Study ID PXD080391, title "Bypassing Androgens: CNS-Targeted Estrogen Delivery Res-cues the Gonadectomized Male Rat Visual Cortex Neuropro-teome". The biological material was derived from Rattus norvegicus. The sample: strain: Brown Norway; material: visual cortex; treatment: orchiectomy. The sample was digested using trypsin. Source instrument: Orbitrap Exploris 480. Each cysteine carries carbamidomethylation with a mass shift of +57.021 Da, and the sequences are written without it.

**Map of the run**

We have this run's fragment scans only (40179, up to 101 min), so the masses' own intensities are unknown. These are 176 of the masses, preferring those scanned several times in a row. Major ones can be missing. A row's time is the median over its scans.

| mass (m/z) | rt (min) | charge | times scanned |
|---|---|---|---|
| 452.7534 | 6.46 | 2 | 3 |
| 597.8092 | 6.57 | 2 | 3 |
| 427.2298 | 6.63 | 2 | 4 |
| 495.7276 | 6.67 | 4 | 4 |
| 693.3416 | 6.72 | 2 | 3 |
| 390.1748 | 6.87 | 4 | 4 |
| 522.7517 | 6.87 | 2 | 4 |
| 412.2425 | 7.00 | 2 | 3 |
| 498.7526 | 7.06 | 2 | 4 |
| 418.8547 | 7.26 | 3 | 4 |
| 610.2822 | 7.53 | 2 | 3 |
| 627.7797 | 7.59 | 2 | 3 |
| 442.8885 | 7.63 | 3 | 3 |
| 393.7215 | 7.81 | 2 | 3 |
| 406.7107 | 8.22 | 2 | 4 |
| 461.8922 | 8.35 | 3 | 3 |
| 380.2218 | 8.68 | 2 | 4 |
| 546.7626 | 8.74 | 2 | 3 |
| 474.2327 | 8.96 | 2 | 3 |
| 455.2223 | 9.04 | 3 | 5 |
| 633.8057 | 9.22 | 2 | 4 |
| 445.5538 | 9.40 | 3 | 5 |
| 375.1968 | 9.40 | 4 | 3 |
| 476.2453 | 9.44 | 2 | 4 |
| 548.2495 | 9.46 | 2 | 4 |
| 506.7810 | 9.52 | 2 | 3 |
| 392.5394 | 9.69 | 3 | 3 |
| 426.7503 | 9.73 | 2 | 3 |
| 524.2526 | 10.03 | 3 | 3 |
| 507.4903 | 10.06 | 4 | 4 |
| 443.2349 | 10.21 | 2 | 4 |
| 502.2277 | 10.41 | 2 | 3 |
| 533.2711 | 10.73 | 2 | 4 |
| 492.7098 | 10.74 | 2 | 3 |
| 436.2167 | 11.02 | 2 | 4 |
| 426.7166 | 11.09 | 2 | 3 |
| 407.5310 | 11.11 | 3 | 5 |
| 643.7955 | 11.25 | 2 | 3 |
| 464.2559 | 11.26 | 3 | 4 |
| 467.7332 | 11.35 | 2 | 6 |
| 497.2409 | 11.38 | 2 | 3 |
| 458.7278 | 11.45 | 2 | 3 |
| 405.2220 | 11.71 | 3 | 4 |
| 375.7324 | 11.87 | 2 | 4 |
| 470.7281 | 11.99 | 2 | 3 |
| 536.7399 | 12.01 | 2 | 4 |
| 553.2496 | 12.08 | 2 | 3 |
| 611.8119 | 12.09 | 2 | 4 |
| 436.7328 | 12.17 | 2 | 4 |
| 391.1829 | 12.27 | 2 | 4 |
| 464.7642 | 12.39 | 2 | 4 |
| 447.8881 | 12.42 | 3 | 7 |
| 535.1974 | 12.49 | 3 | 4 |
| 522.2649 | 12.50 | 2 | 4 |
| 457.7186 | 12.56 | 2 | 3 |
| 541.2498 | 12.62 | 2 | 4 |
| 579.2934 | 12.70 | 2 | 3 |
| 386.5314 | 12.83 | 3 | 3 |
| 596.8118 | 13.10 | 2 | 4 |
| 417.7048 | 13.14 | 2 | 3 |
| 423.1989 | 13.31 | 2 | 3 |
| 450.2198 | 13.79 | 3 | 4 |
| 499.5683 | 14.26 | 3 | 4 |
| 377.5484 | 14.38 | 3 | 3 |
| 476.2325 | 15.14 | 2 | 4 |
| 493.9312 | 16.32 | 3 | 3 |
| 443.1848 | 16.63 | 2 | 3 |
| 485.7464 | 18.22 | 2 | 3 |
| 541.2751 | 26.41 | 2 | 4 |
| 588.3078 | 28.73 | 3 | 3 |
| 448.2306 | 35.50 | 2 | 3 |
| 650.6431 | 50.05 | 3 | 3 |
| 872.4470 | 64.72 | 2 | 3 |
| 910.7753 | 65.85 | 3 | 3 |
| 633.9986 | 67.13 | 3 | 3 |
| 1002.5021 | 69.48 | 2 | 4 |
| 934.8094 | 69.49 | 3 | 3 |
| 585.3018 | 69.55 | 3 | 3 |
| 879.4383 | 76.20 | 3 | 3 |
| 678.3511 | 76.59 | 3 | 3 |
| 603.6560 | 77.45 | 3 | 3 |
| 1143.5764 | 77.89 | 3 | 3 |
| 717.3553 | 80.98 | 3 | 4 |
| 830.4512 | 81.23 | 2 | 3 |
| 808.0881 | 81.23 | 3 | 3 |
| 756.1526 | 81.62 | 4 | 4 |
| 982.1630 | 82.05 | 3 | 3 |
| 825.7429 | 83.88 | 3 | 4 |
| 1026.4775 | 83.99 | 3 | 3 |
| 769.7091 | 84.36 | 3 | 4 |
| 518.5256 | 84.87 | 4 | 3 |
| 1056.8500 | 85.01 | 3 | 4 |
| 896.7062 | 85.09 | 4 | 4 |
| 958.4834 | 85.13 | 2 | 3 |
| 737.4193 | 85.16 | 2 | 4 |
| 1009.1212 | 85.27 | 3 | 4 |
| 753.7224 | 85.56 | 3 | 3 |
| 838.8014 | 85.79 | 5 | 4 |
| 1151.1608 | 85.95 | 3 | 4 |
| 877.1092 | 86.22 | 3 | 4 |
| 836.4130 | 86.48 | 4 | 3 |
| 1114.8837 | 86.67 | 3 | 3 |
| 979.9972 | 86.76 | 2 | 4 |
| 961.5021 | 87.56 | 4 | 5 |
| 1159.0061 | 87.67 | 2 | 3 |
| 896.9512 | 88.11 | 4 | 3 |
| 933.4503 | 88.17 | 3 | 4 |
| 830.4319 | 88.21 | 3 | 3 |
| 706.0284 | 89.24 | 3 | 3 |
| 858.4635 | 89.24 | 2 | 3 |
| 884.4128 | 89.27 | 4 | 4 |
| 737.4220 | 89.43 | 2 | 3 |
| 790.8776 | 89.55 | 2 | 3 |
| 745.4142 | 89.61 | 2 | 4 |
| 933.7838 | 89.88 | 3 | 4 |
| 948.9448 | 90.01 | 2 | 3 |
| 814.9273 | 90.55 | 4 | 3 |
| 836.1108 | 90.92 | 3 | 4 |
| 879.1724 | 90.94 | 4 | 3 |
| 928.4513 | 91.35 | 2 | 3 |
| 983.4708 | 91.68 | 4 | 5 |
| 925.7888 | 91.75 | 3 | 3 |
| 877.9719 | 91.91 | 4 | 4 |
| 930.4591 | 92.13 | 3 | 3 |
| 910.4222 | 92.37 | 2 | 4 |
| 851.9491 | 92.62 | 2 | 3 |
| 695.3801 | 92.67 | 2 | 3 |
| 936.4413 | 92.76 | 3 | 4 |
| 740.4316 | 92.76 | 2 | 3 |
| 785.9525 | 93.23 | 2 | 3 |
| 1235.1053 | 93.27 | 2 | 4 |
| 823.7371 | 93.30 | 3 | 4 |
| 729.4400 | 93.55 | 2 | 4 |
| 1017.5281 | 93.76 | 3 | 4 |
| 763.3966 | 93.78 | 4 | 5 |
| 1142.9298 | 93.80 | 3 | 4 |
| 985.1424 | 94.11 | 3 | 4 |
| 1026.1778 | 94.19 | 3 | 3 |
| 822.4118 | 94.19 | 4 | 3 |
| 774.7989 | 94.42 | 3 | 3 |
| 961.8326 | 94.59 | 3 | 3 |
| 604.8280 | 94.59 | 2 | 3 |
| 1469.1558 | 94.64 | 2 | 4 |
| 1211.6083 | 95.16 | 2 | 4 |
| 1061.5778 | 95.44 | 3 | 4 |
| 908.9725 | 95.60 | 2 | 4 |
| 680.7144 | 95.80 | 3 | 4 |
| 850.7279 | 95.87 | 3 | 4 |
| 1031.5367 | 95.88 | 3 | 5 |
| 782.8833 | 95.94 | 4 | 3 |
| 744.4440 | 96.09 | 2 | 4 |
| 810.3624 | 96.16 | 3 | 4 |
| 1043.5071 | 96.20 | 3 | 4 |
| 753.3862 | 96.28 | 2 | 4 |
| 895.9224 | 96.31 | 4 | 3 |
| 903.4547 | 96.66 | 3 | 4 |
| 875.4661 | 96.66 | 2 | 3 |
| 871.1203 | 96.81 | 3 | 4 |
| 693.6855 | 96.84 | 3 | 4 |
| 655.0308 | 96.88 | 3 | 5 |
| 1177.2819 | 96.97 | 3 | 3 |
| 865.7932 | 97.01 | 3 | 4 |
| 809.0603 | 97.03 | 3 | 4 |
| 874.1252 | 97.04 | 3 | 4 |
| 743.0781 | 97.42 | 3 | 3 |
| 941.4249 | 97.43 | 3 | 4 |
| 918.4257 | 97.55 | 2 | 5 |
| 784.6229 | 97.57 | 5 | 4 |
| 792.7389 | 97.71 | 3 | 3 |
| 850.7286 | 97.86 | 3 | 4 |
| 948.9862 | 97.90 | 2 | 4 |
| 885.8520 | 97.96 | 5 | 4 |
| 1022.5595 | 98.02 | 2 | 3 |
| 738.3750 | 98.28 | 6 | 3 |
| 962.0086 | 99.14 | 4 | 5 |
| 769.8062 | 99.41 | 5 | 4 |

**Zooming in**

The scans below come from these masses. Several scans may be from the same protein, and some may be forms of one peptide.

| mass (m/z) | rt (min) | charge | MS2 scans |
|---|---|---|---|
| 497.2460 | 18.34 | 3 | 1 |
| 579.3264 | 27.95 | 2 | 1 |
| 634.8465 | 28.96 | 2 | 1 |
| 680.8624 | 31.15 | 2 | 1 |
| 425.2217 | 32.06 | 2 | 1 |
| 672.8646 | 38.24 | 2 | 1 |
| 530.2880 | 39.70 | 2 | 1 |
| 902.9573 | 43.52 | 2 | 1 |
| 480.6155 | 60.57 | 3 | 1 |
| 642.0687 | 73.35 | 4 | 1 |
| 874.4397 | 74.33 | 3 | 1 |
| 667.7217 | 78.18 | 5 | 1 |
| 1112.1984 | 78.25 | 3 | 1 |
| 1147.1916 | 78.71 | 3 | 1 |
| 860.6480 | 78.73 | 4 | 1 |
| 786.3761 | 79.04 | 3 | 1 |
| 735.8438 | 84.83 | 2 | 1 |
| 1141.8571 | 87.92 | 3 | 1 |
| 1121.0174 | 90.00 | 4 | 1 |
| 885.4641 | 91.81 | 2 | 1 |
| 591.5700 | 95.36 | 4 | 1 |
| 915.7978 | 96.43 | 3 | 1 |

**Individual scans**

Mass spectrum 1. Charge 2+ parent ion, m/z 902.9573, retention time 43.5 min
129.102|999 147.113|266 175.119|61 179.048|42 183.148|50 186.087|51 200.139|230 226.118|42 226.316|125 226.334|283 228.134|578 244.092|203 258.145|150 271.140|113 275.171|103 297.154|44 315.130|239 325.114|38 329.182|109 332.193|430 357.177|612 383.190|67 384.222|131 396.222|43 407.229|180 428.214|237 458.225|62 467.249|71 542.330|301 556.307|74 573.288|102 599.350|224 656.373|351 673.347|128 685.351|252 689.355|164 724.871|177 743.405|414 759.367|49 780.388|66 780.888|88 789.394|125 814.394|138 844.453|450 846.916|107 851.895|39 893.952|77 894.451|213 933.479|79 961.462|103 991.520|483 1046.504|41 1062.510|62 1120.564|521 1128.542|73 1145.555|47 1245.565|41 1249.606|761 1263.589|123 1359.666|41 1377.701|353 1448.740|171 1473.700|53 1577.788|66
Rank 1: LNEAKEEFTSGGPLGQK
Estimated probability: 99%
Identified fragments: 129.102 -> y1-H2O, 147.113 -> y1, 186.087 -> int(GQ), 200.139 -> a2, 228.134 -> b2, 244.092 -> int(NE), 258.145 -> y2-NH3, 275.171 -> y2, 315.130 -> int(NEA), 329.182 -> a3, 332.193 -> y3, 357.177 -> b3, 396.222 -> int(PLGQ), 428.214 -> b4, 458.225 -> int(EAKE), 542.330 -> y5, 556.307 -> b5, 599.350 -> y6, 656.373 -> y7, 685.351 -> b6, 689.355 -> y13++, 724.871 -> y14++, 743.405 -> y8, 780.388 -> y15-H2O++, 780.888 -> y15-NH3++, 789.394 -> y15++, 814.394 -> b7, 844.453 -> y9, 893.952 -> p-H2O++, 894.451 -> p-NH3++, 961.462 -> b8, 991.520 -> y10, 1062.510 -> b9, 1120.564 -> y11, 1245.565 -> b12-H2O, 1249.606 -> y12, 1263.589 -> b12, 1377.701 -> y13, 1448.740 -> y14, 1577.788 -> y15

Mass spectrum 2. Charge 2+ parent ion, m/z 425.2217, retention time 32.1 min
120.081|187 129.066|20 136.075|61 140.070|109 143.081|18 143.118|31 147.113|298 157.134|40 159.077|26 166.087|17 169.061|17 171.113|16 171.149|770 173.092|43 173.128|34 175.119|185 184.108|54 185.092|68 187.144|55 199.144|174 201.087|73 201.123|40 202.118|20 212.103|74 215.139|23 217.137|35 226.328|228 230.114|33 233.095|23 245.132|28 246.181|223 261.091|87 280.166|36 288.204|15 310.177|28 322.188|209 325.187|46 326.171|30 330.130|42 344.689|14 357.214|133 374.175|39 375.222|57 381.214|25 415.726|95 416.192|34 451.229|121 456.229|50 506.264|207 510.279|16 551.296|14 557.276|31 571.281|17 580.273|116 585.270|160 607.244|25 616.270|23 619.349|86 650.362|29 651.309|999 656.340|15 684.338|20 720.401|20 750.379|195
Rank 1: EMLETVK
Estimated probability: 70%
Other contenders: EMLTEVK, 5%
These differ by one swap of neighbours.
Identified fragments (first sequence): 147.113 -> y1, 233.095 -> a2, 246.181 -> y2, 261.091 -> b2, 374.175 -> b3, 720.401 -> y6

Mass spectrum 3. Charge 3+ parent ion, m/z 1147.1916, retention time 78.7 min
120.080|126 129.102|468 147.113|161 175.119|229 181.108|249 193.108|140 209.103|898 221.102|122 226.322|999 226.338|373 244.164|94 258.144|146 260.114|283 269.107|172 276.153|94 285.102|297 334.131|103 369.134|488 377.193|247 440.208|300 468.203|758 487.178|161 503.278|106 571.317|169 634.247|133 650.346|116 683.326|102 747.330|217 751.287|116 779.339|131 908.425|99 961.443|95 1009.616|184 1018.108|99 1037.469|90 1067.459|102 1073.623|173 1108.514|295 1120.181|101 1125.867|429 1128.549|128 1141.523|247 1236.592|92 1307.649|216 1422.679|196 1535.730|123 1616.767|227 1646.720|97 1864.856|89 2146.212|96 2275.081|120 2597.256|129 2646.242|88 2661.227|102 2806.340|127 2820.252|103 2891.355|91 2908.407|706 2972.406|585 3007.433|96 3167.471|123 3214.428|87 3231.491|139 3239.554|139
Rank 1: HMM[Oxidation]AFIEQEANEKAEEIDAKAEEEFNIEK
Estimated probability: 55%
Other contenders: HM[Oxidation]MAFIEQEANEKAEEIDAKAEEEFNIEK, 45%
The peaks do not settle the modification site.
Identified fragments (first sequence): 120.080 -> Imm-F, 129.102 -> y1-H2O, 147.113 -> y1, 258.144 -> y2-H2O, 269.107 -> b2, 276.153 -> y2, 487.178 -> b4, 503.278 -> y4, 634.247 -> b5, 650.346 -> y5, 747.330 -> b6, 779.339 -> b13-H2O++, 908.425 -> y7, 1037.469 -> y8, 1108.514 -> y9, 1141.523 -> p-NH3+++, 1236.592 -> y10, 1307.649 -> y11, 1422.679 -> y12, 1535.730 -> y13, 1646.720 -> b14, 1864.856 -> y16, 2661.227 -> b23, 2806.340 -> y24, 3007.433 -> y26-NH3

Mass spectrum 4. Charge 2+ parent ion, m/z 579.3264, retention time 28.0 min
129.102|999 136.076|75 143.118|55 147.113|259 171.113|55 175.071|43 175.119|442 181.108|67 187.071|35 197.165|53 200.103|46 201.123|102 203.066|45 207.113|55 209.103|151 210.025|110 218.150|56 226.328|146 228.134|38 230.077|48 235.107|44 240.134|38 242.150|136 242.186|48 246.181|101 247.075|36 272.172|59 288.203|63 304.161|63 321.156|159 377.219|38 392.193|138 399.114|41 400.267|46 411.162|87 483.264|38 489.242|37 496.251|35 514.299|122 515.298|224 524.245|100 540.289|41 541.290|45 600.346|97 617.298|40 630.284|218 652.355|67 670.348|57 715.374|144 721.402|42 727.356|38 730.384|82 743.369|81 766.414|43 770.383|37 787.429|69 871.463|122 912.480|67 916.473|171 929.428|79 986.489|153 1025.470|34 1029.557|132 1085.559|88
Rank 1: KLEANNLEVK
Estimated probability: 90%
Identified fragments: 129.102 -> y1-H2O, 147.113 -> y1, 242.186 -> b2, 246.181 -> y2, 670.348 -> b6, 766.414 -> b7-NH3, 787.429 -> y7, 912.480 -> b8, 916.473 -> y8, 1029.557 -> y9

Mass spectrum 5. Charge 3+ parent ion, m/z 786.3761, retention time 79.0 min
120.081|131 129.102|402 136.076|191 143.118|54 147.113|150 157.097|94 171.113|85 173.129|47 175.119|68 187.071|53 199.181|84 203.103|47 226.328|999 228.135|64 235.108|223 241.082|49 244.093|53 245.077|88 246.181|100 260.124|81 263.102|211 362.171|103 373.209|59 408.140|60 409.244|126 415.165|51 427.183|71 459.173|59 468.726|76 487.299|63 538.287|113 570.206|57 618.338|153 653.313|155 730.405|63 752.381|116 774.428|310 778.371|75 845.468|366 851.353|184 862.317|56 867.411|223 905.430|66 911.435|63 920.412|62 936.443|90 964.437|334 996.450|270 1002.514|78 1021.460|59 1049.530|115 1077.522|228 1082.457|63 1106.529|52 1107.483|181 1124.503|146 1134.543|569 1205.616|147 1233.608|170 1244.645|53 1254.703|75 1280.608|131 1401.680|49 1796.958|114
Rank 1: ADYDRETLLGVQEDVDEYVK
Estimated probability: 99%
Identified fragments: 129.102 -> y1-H2O, 136.076 -> Imm-Y, 147.113 -> y1, 187.071 -> b2, 246.181 -> y2, 408.140 -> int(DEY), 409.244 -> y3, 459.173 -> int(EDVD), 538.287 -> y4, 653.313 -> y5, 752.381 -> y6, 851.353 -> b7, 867.411 -> y7, 936.443 -> a8, 964.437 -> b8, 996.450 -> y8, 1049.530 -> a9, 1077.522 -> b9, 1107.483 -> y9-NH3, 1124.503 -> y9, 1134.543 -> b10, 1205.616 -> a11, 1233.608 -> b11, 1280.608 -> y11
Further peaks fit a co-eluting peptide: TKVIESTQDLGNDLAGVMALQR (3+, m/z 787.08): 175.119 -> y1, 487.299 -> y4, 618.338 -> y5, 774.428 -> y7, 845.468 -> y8, 1002.514 -> b9, 1244.645 -> y12, 1401.680 -> b13

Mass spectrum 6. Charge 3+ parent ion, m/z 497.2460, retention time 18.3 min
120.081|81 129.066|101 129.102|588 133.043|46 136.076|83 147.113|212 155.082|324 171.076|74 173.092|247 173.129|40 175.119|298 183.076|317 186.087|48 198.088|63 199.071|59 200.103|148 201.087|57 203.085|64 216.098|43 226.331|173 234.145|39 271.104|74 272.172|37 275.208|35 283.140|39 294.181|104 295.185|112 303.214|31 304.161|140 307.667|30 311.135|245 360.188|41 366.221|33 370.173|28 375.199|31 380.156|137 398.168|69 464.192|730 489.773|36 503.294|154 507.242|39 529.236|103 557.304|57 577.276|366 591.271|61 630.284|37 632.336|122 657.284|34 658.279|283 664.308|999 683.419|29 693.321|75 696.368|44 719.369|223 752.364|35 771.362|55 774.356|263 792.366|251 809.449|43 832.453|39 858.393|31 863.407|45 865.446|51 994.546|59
Rank 1: ERNEELSEAERK
Estimated probability: 99%
Identified fragments: 129.102 -> y1-H2O, 147.113 -> y1, 303.214 -> y2, 307.667 -> y5-H2O++, 360.188 -> y6++, 503.294 -> y4, 529.236 -> b4, 630.284 -> a5, 632.336 -> y5, 658.279 -> b5, 719.369 -> y6, 771.362 -> b6, 832.453 -> y7, 858.393 -> b7
Further peaks fit a co-eluting peptide: EAQSICER (2+, m/z 496.73): 175.119 -> y1, 201.087 -> b2, 304.161 -> y2, 464.192 -> y3, 577.276 -> y4, 664.308 -> y5, 792.366 -> y6, 863.407 -> y7

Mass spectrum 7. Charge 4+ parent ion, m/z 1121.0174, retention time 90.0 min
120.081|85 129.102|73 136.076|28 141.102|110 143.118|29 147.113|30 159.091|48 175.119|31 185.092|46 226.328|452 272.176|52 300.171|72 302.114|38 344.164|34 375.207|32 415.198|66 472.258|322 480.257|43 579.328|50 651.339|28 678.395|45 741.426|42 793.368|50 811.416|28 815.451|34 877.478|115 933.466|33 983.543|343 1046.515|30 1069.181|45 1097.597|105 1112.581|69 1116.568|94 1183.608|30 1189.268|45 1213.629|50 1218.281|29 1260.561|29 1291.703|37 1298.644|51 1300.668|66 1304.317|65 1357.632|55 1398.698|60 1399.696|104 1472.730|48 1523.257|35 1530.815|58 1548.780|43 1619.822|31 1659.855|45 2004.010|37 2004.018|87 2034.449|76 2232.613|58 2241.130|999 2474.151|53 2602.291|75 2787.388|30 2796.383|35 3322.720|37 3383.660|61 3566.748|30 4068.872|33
Rank 1: IWDPSSSGSSCLCTFPMAGEHGIPTSVAFTSTEPAHVVASFR
Estimated probability: 90%
Identified fragments: 120.081 -> Imm-F, 159.091 -> Imm-W, 175.119 -> y1, 272.176 -> a2, 300.171 -> b2, 415.198 -> b3, 480.257 -> y4, 579.328 -> y5, 678.395 -> y6, 815.451 -> y7, 983.543 -> y9, 1112.581 -> y10, 1213.629 -> y11, 1300.668 -> y12, 1398.698 -> y27++, 1548.780 -> y14, 1619.822 -> y15, 2004.018 -> y19, 2796.383 -> y27

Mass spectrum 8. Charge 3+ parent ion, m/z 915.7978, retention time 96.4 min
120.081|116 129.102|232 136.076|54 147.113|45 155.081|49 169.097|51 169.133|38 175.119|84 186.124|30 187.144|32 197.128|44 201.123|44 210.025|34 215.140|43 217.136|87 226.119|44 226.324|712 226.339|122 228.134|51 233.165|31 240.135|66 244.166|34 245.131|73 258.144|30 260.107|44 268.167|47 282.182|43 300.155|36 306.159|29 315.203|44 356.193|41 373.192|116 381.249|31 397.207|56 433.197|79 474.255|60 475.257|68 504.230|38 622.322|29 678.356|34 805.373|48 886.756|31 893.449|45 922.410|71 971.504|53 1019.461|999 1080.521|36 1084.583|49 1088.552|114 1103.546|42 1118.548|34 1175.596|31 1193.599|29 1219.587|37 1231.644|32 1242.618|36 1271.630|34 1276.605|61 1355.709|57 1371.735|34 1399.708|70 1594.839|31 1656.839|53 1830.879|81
Rank 1: IMQMVDEKLPGLIGSIPGPFGEEMR isolated at M+1
Estimated probability: 99%
Identified fragments: 120.081 -> Imm-F, 155.081 -> int(PG), 175.119 -> y1, 201.123 -> int(SI), 217.136 -> a2, 240.135 -> int(EK-H2O), 245.131 -> b2, 258.144 -> int(EK), 260.107 -> int(MQ), 268.167 -> int(LPG), 306.159 -> y2, 373.192 -> b3, 381.249 -> int(LPGL), 433.197 -> y7++, 504.230 -> b4, 678.356 -> b12++, 922.410 -> y8, 1019.461 -> y9, 1088.552 -> b9, 1219.587 -> y11, 1242.618 -> b11, 1276.605 -> y12, 1355.709 -> b12, 1594.839 -> b15-H2O, 1656.839 -> y16

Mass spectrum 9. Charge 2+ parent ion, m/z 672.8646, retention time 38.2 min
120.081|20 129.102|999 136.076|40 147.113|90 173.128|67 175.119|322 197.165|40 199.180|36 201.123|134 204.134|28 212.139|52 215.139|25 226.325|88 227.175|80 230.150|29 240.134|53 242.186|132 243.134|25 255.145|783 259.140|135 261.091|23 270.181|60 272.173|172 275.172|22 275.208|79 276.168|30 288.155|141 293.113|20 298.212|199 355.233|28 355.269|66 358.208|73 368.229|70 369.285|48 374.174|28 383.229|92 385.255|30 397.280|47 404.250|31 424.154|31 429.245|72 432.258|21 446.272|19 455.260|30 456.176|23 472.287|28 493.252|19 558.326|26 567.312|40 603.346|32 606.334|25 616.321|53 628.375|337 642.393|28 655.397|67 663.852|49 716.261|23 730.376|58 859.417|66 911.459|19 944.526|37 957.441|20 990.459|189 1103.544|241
Rank 1: LKIMEYYEKK
Estimated probability: 99%
Identified fragments: 129.102 -> y1-H2O, 136.076 -> Imm-Y, 147.113 -> y1, 242.186 -> b2, 275.208 -> y2, 355.269 -> b3, 404.250 -> y3, 567.312 -> y4, 616.321 -> y9++, 663.852 -> p-H2O++, 730.376 -> y5, 859.417 -> y6, 990.459 -> y7, 1103.544 -> y8

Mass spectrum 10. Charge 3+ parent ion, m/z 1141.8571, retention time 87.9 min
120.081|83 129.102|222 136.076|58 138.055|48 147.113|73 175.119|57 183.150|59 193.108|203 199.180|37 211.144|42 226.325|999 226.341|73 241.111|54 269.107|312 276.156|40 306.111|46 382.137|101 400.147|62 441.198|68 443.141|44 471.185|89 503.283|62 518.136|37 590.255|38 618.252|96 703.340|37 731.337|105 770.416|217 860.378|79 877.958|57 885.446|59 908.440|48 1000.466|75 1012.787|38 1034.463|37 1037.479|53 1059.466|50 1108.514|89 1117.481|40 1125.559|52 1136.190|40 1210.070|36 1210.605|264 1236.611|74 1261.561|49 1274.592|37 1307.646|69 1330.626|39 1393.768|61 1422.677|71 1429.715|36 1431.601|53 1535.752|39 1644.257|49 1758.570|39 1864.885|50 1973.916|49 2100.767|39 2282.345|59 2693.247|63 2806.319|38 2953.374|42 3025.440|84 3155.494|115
Rank 1: HMMAFIEQEANEKAEEIDAKAEEEFNIEK
Estimated probability: 99%
Identified fragments: 120.081 -> Imm-F, 129.102 -> y1-H2O, 147.113 -> y1, 241.111 -> a2, 269.107 -> b2, 276.156 -> y2, 382.137 -> b3-H2O, 400.147 -> b3, 471.185 -> b4, 503.283 -> y4, 590.255 -> a5, 618.252 -> b5, 703.340 -> a6, 731.337 -> b6, 860.378 -> b7, 908.440 -> y7, 1037.479 -> y8, 1108.514 -> y9, 1117.481 -> b9, 1136.190 -> p-NH3+++, 1210.070 -> y21-NH3++, 1236.611 -> y10, 1307.646 -> y11, 1422.677 -> y12, 1431.601 -> b12, 1535.752 -> y13, 1864.885 -> y16, 2693.247 -> y23, 2806.319 -> y24, 2953.374 -> y25, 3155.494 -> y27

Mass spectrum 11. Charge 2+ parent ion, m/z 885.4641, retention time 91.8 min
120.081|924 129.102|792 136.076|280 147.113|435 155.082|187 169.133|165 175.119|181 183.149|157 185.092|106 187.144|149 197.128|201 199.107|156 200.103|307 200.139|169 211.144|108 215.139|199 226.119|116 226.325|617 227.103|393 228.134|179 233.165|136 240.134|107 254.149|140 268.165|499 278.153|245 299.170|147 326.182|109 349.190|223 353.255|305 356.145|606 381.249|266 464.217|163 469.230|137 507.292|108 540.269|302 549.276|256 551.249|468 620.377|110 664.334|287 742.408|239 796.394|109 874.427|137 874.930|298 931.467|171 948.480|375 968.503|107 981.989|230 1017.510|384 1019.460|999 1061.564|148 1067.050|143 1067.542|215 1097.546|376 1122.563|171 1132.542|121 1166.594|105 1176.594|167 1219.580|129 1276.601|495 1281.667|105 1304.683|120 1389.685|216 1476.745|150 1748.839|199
Rank 1: LPGLIGSIPGPFGEEMR
Estimated probability: 99%
Identified fragments: 120.081 -> Imm-F, 175.119 -> y1, 183.149 -> a2, 211.144 -> b2, 268.165 -> b3, 353.255 -> a4, 381.249 -> b4, 620.377 -> b7-H2O, 1019.460 -> y9, 1132.542 -> y10, 1219.580 -> y11, 1276.601 -> y12, 1389.685 -> y13
Further peaks fit a co-eluting peptide: QSKPVTTPEEIAQVATISANGDKDIGNIISDAMK (4+, m/z 886.21): 147.113 -> y1, 278.153 -> y2, 349.190 -> y3, 464.217 -> y4, 551.249 -> y5, 664.334 -> y6, 742.408 -> b7, 948.480 -> y9, 968.503 -> b9, 1061.564 -> y10, 1097.546 -> b10, 1176.594 -> y11, 1281.667 -> b12, 1304.683 -> y12, 1476.745 -> y14, 1748.839 -> y17

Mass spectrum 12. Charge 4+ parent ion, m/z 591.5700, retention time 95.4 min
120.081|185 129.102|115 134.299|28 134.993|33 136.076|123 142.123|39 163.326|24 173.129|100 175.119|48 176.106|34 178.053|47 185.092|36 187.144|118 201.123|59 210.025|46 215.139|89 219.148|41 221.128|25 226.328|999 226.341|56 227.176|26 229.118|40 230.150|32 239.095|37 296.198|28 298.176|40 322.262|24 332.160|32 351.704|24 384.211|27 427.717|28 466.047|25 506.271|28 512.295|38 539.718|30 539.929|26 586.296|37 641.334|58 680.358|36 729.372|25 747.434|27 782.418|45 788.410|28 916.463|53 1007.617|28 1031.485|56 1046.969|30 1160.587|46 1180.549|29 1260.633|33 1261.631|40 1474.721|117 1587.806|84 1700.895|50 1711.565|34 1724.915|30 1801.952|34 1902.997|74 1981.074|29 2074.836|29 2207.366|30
Rank 1: LTVFTTLIDVTKDQFESHLR
Estimated probability: 99%
Identified fragments: 120.081 -> Imm-F, 175.119 -> y1, 187.144 -> a2, 215.139 -> b2, 296.198 -> b3-H2O, 512.295 -> y4, 641.334 -> y5, 680.358 -> y11++, 788.410 -> y6, 916.463 -> y7, 1031.485 -> y8, 1260.633 -> y10, 1261.631 -> y10 isotope, 1474.721 -> y12, 1587.806 -> y13, 1700.895 -> y14, 1801.952 -> y15, 1902.997 -> y16

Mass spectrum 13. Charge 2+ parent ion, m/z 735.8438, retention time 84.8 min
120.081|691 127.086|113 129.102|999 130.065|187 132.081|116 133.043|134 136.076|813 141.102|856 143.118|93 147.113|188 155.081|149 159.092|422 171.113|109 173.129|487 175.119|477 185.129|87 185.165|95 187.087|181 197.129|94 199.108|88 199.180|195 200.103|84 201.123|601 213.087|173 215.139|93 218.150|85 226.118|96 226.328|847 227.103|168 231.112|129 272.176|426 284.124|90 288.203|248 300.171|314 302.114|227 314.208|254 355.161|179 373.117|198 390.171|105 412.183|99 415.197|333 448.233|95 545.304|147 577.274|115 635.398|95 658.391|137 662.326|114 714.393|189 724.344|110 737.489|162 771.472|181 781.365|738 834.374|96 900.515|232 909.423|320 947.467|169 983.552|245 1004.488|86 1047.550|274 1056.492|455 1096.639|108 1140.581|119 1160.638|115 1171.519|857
Rank 1: LWDFQGFECIR
Estimated probability: 99%
Identified fragments: 120.081 -> Imm-F, 133.043 -> Imm-C(cam), 159.092 -> Imm-W, 175.119 -> y1, 272.176 -> a2, 288.203 -> y2, 300.171 -> b2, 415.197 -> b3, 448.233 -> y3, 577.274 -> y4, 724.344 -> y5, 781.365 -> y6, 909.423 -> y7, 1056.492 -> y8, 1171.519 -> y9

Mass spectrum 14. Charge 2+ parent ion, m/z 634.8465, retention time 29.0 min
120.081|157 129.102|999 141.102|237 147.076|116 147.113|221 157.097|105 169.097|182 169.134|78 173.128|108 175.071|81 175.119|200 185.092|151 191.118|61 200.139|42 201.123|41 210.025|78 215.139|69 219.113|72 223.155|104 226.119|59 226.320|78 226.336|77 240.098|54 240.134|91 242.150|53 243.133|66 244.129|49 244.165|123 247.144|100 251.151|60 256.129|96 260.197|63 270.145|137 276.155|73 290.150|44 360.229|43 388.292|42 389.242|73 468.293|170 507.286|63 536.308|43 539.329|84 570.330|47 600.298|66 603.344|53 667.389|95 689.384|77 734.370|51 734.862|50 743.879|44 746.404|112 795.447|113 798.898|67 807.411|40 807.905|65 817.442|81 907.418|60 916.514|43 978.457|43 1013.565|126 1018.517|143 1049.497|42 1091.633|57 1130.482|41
Rank 1: SPAPVQTATTAPK
Estimated probability: 99%
Identified fragments: 129.102 -> y1-H2O, 147.113 -> y1, 157.097 -> a2, 185.092 -> b2, 244.165 -> y2, 256.129 -> b3, 507.286 -> y10++, 570.330 -> y6-H2O, 689.384 -> y7, 817.442 -> y8, 916.514 -> y9, 1013.565 -> y10

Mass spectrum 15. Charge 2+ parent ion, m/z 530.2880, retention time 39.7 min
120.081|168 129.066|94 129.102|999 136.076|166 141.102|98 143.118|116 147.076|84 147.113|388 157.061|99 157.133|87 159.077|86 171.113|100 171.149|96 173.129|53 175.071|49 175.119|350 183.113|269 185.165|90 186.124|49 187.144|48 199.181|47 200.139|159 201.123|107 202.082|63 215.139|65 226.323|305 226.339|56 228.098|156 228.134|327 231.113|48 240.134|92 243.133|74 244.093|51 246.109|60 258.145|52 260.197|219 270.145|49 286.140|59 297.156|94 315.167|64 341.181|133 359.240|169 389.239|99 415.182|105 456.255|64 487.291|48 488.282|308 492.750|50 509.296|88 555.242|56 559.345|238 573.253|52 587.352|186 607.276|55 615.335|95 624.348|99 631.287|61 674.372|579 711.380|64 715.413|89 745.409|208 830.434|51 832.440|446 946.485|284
Rank 1: INSAN[Deamidated]GLEIK
Estimated probability: 99%
Identified fragments: 129.102 -> y1-H2O, 147.113 -> y1, 200.139 -> a2, 228.134 -> b2, 244.093 -> int(AN[Deamidated]G), 260.197 -> y2, 286.140 -> int(N[Deamidated]GL), 297.156 -> b3-H2O, 315.167 -> b3, 389.239 -> y3, 415.182 -> int(N[Deamidated]GLE), 559.345 -> y5, 674.372 -> y6, 745.409 -> y7, 832.440 -> y8, 946.485 -> y9

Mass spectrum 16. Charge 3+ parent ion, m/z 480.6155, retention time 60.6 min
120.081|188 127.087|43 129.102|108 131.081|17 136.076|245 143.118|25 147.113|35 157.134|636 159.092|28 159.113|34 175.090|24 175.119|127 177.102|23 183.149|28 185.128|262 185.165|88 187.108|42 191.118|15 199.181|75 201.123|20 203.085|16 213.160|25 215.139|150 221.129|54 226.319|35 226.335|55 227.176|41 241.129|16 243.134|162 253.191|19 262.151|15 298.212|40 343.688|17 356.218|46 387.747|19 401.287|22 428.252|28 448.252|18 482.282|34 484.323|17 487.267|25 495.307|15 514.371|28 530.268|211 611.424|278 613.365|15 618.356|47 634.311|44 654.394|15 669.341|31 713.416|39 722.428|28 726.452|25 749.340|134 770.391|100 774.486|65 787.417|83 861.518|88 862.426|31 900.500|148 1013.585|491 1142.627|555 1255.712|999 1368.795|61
Rank 1: ALLELLTRPGNSR
Estimated probability: 99%
Identified fragments: 157.134 -> a2, 175.119 -> y1, 185.128 -> b2, 199.181 -> int(LL-CO), 215.139 -> int(LT), 227.176 -> int(LL), 243.134 -> int(LE), 262.151 -> y2, 298.212 -> b3, 343.688 -> y6++, 356.218 -> int(LLE), 484.323 -> int(LLTR), 495.307 -> b9-H2O++, 530.268 -> y5, 669.341 -> y6-NH3, 770.391 -> y7-NH3, 787.417 -> y7, 900.500 -> y8, 1013.585 -> y9, 1142.627 -> y10, 1255.712 -> y11, 1368.795 -> y12
Further peaks fit a co-eluting peptide: VSYPLLIR (2+, m/z 480.80): 187.108 -> b2, 401.287 -> y3, 514.371 -> y4, 611.424 -> y5, 774.486 -> y6, 861.518 -> y7

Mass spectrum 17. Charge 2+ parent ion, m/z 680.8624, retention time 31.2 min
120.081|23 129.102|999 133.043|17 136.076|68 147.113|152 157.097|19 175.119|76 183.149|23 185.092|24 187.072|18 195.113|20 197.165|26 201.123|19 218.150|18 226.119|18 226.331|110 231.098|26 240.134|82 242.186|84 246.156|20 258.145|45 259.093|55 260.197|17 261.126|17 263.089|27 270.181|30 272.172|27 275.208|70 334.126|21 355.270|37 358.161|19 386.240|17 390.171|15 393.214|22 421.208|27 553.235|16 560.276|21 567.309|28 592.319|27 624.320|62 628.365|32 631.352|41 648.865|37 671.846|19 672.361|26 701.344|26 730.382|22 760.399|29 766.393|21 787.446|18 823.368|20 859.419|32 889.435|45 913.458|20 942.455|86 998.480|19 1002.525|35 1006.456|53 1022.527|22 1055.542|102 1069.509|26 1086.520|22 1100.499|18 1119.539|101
Relative to scan 9, this peptide measures about 16.00 Da heavier. Shared peaks include that scan's b2, b3, y1, y2, y4, y5 and y6. Shifted by that mass, divided by the ion's charge: that scan's y7 to 1006.456, y8 to 1119.539, y9++ to 624.320.
Rank 1: LKIM[Oxidation]EYYEKK
Estimated probability: 99%
Identified fragments: 129.102 -> y1-H2O, 136.076 -> Imm-Y, 147.113 -> y1, 242.186 -> b2, 275.208 -> y2, 355.270 -> b3, 386.240 -> y3-H2O, 390.171 -> int(IM[Oxidation]E), 421.208 -> y6-H2O++, 553.235 -> int(IM[Oxidation]EY), 560.276 -> y8++, 567.309 -> y4, 592.319 -> y9-CH4SO++, 624.320 -> y9++, 631.352 -> b5, 648.865 -> p-CH4SO++, 730.382 -> y5, 859.419 -> y6, 942.455 -> y7-CH4SO, 1006.456 -> y7, 1055.542 -> y8-CH4SO, 1086.520 -> b8, 1119.539 -> y8

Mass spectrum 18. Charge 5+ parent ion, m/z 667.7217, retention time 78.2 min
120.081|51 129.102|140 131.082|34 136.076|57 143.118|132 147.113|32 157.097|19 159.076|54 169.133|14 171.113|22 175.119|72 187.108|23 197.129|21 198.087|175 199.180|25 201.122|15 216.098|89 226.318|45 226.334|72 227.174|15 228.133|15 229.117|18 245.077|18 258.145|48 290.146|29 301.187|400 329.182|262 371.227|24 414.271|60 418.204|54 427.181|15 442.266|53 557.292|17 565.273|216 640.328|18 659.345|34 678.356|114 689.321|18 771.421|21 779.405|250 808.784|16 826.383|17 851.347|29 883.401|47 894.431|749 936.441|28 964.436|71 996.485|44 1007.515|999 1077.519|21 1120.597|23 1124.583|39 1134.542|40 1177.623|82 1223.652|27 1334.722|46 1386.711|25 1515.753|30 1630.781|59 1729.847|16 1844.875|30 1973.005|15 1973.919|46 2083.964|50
Compared with scan 5, this peptide measures about 977.47 Da heavier. Recurring here: that scan's b7, b8, b9 and b10. Moved by the same mass: scan 5's y1 to 1124.583 (y9 here), y2 to 1223.652 (y10 here), y3 to 1386.711 (y11 here), y4 to 1515.753 (y12 here), y5 to 1630.781 (y13 here).
Rank 1: ADYDRETLLGVQEDVDEYVKLGHEEQQR
Estimated probability: 90%
Identified fragments: 136.076 -> Imm-Y, 159.076 -> a2, 175.119 -> y1, 689.321 -> y5, 826.383 -> y6, 851.347 -> b7, 883.401 -> y7, 936.441 -> a8, 964.436 -> b8, 996.485 -> y8, 1077.519 -> b9, 1124.583 -> y9, 1134.542 -> b10, 1223.652 -> y10, 1386.711 -> y11, 1515.753 -> y12, 1630.781 -> y13, 1729.847 -> y14, 1844.875 -> y15, 1973.919 -> y16, 2083.964 -> y17-H2O
Further peaks fit a co-eluting peptide: ASGIIDTLFQDR (2+, m/z 668.35): 216.098 -> b3, 290.146 -> y2, 329.182 -> b4, 418.204 -> y3, 442.266 -> b5, 557.292 -> b6, 565.273 -> y4, 678.356 -> y5, 771.421 -> b8, 779.405 -> y6, 894.431 -> y7, 1007.515 -> y8, 1120.597 -> y9, 1177.623 -> y10

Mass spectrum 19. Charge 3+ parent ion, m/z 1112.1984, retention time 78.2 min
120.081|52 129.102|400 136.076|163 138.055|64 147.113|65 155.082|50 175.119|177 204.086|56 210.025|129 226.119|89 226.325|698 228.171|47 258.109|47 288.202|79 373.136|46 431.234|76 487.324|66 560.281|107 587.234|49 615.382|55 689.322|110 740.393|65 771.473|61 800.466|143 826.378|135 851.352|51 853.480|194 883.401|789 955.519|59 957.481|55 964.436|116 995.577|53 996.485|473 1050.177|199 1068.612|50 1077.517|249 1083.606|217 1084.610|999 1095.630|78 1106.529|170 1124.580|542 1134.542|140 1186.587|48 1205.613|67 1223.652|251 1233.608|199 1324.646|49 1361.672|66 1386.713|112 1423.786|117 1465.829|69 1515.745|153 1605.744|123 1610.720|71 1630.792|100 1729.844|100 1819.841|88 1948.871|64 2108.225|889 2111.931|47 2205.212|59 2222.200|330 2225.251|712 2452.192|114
Same neutral mass as scan 18, at another charge and at about the same time. Recurring here: scan 18's y7, y8, y9, y10, y11, y12, y13 and y14.
Rank 1: ADYDRETLLGVQEDVDEYVKLGHEEQQR
Estimated probability: 99%
Identified fragments: 136.076 -> Imm-Y, 175.119 -> y1, 228.171 -> int(VK), 258.109 -> int(QE), 373.136 -> int(QED), 431.234 -> y3, 560.281 -> y4, 689.322 -> y5, 826.378 -> y6, 851.352 -> b7, 883.401 -> y7, 964.436 -> b8, 996.485 -> y8, 1050.177 -> y26+++, 1077.517 -> b9, 1106.529 -> p-NH3+++, 1124.580 -> y9, 1134.542 -> b10, 1205.613 -> a11, 1223.652 -> y10, 1233.608 -> b11, 1361.672 -> b12, 1386.713 -> y11, 1515.745 -> y12, 1605.744 -> b14, 1630.792 -> y13, 1729.844 -> y14, 1819.841 -> b16, 1948.871 -> b17, 2111.931 -> b18, 2452.192 -> b21

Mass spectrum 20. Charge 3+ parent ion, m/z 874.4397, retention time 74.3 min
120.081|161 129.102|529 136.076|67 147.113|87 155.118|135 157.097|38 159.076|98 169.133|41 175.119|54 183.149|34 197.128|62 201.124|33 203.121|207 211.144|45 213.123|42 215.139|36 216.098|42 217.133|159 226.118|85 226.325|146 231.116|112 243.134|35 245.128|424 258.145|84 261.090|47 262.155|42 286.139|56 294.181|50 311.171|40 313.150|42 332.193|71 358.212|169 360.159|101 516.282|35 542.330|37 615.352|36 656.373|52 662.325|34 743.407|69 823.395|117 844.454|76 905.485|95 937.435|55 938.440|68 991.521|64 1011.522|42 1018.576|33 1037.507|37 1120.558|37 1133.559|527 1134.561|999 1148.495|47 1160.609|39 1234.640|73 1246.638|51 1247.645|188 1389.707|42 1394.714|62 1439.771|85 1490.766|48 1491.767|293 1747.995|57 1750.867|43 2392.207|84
Relative to scan 1, this peptide measures about 816.40 Da heavier. The peaks in common include scan 1's y1, y3, y5, y7, y8, y9, y10 and y11.
Rank 1: VMELESKLNEAKEEFTSGGPLGQK
Estimated probability: 90%
Identified fragments: 120.081 -> Imm-F, 129.102 -> y1-H2O, 147.113 -> y1, 203.121 -> a2, 231.116 -> b2, 258.145 -> y2-NH3, 332.193 -> y3, 360.159 -> b3, 542.330 -> y5, 656.373 -> y7, 743.407 -> y8, 844.454 -> y9, 991.521 -> y10, 1120.558 -> y11

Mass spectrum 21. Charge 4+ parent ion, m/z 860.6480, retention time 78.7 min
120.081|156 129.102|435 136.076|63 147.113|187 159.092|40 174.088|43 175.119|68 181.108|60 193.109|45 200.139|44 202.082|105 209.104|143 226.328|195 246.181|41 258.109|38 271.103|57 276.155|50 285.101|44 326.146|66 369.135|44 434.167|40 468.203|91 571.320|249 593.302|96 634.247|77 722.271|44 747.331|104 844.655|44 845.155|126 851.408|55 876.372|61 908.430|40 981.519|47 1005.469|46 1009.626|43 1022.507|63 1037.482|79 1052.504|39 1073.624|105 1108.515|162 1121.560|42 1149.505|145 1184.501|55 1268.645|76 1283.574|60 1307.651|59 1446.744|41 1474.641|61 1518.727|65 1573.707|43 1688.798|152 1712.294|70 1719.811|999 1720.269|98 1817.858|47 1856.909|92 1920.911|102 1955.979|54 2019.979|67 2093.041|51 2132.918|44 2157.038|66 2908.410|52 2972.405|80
Against scan 10, the neutral mass is about 16.01 Da heavier. The peaks in common include scan 10's y1, y2, y7, y8, y9 and y11. Moved by the same mass: scan 10's b7 to 876.372.
Rank 1: HM[Oxidation]MAFIEQEANEKAEEIDAKAEEEFNIEK
Estimated probability: 85%
Identified fragments: 120.081 -> Imm-F, 129.102 -> y1-H2O, 147.113 -> y1, 276.155 -> y2, 285.101 -> b2, 634.247 -> b5, 747.331 -> b6, 876.372 -> b7, 908.430 -> y7, 1037.482 -> y8, 1052.504 -> y27+++, 1108.515 -> y9, 1307.651 -> y11, 1518.727 -> y13-NH3, 1573.707 -> b27-H2O++, 2132.918 -> b18

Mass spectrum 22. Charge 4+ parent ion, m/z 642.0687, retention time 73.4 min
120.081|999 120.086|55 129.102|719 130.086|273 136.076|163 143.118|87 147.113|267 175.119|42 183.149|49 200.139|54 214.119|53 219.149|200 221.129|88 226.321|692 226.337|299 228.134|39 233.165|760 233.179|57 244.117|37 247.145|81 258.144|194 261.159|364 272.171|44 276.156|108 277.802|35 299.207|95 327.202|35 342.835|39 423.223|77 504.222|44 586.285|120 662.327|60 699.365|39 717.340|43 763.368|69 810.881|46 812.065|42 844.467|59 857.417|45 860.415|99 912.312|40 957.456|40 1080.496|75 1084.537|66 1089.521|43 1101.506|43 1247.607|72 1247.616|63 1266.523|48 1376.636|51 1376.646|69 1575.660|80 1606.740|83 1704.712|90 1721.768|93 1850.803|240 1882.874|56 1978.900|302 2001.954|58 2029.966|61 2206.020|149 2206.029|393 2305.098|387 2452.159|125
Rank 1: IFVGGIKEDTEEYNLRDYFEK
Estimated probability: 99%
Identified fragments: 120.081 -> Imm-F, 129.102 -> y1-H2O, 130.086 -> y1-NH3, 136.076 -> Imm-Y, 147.113 -> y1, 200.139 -> int(NL-CO), 214.119 -> int(VGG), 219.149 -> int(FV-CO), 228.134 -> int(NL), 233.165 -> a2, 247.145 -> int(FV), 258.144 -> y2-H2O, 261.159 -> b2, 276.156 -> y2, 299.207 -> int(GIK), 327.202 -> int(VGGI), 423.223 -> y3, 586.285 -> y4, 857.417 -> y6, 1084.537 -> y8, 1247.607 -> y9, 1376.646 -> y10, 1606.740 -> y12, 1721.768 -> y13, 1850.803 -> y14, 1978.900 -> y15, 2206.029 -> y18, 2305.098 -> y19, 2452.159 -> y20

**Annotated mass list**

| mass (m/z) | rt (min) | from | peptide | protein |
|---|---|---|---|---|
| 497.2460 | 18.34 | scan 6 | ERNEELSEAERK | Cygb |
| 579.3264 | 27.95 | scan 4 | KLEANNLEVK | Eea1 |
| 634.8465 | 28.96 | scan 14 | SPAPVQTATTAPK | Eif4g3 |
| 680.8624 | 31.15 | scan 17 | LKIM[Oxidation]EYYEKK | Atp6v1e1 |
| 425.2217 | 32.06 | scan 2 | EMLETVK (uncertain) | Eif4g3, if the peptide is right |
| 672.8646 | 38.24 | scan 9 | LKIMEYYEKK | Atp6v1e1 |
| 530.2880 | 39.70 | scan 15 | INSAN[Deamidated]GLEIK | Lsamp |
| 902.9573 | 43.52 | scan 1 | LNEAKEEFTSGGPLGQK | Pafah1b1 |
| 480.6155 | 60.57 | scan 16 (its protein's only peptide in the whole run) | ALLELLTRPGNSR | Centaurin alpha (Q63629) (rests on one peptide) |
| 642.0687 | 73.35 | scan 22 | IFVGGIKEDTEEYNLRDYFEK | Hnrnpa3 |
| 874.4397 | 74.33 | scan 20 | VMELESKLNEAKEEFTSGGPLGQK | Pafah1b1 |
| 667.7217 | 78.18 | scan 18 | ADYDRETLLGVQEDVDEYVKLGHEEQQR | Rcn2 |
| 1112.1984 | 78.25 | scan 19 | ADYDRETLLGVQEDVDEYVKLGHEEQQR | Rcn2 |
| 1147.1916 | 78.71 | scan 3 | HMM[Oxidation]AFIEQEANEKAEEIDAKAEEEFNIEK (site uncertain) | Atp6v1e1 |
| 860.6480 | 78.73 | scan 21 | HM[Oxidation]MAFIEQEANEKAEEIDAKAEEEFNIEK | Atp6v1e1 |
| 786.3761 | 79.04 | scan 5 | ADYDRETLLGVQEDVDEYVK | Rcn2 |
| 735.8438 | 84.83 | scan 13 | LWDFQGFECIR | Pafah1b1 |
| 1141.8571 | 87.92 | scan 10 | HMMAFIEQEANEKAEEIDAKAEEEFNIEK | Atp6v1e1 |
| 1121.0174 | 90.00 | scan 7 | IWDPSSSGSSCLCTFPMAGEHGIPTSVAFTSTEPAHVVASFR | - |
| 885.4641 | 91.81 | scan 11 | LPGLIGSIPGPFGEEMR | Asah1 |
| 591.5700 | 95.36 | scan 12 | LTVFTTLIDVTKDQFESHLR | Asah1 |
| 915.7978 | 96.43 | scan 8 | IMQMVDEKLPGLIGSIPGPFGEEMR isolated at M+1 | Asah1 |

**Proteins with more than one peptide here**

- Scans 1, 13 and 20: 3 peptides of Platelet-activating factor acetylhydrolase IB subunit alpha (Pafah1b1, P63004). These scans cover residues 65-88 and 176-186 of its 410 residues.
- Scans 3, 9, 10, 17 and 21: 2 peptides of V-type proton ATPase subunit E 1 (Atp6v1e1, Q6PCU2). These scans cover residues 14-42 and 51-60 of its 226 residues.
- Scans 5, 18 and 19: 2 peptides of Reticulocalbin-2 (Rcn2, Q62703). These scans cover residues 40-67 of its 320 residues.
- Scans 8, 11 and 12: 3 peptides of Acid ceramidase (Asah1, Q6P7S1). These scans cover residues 92-116 and 366-385 of its 394 residues.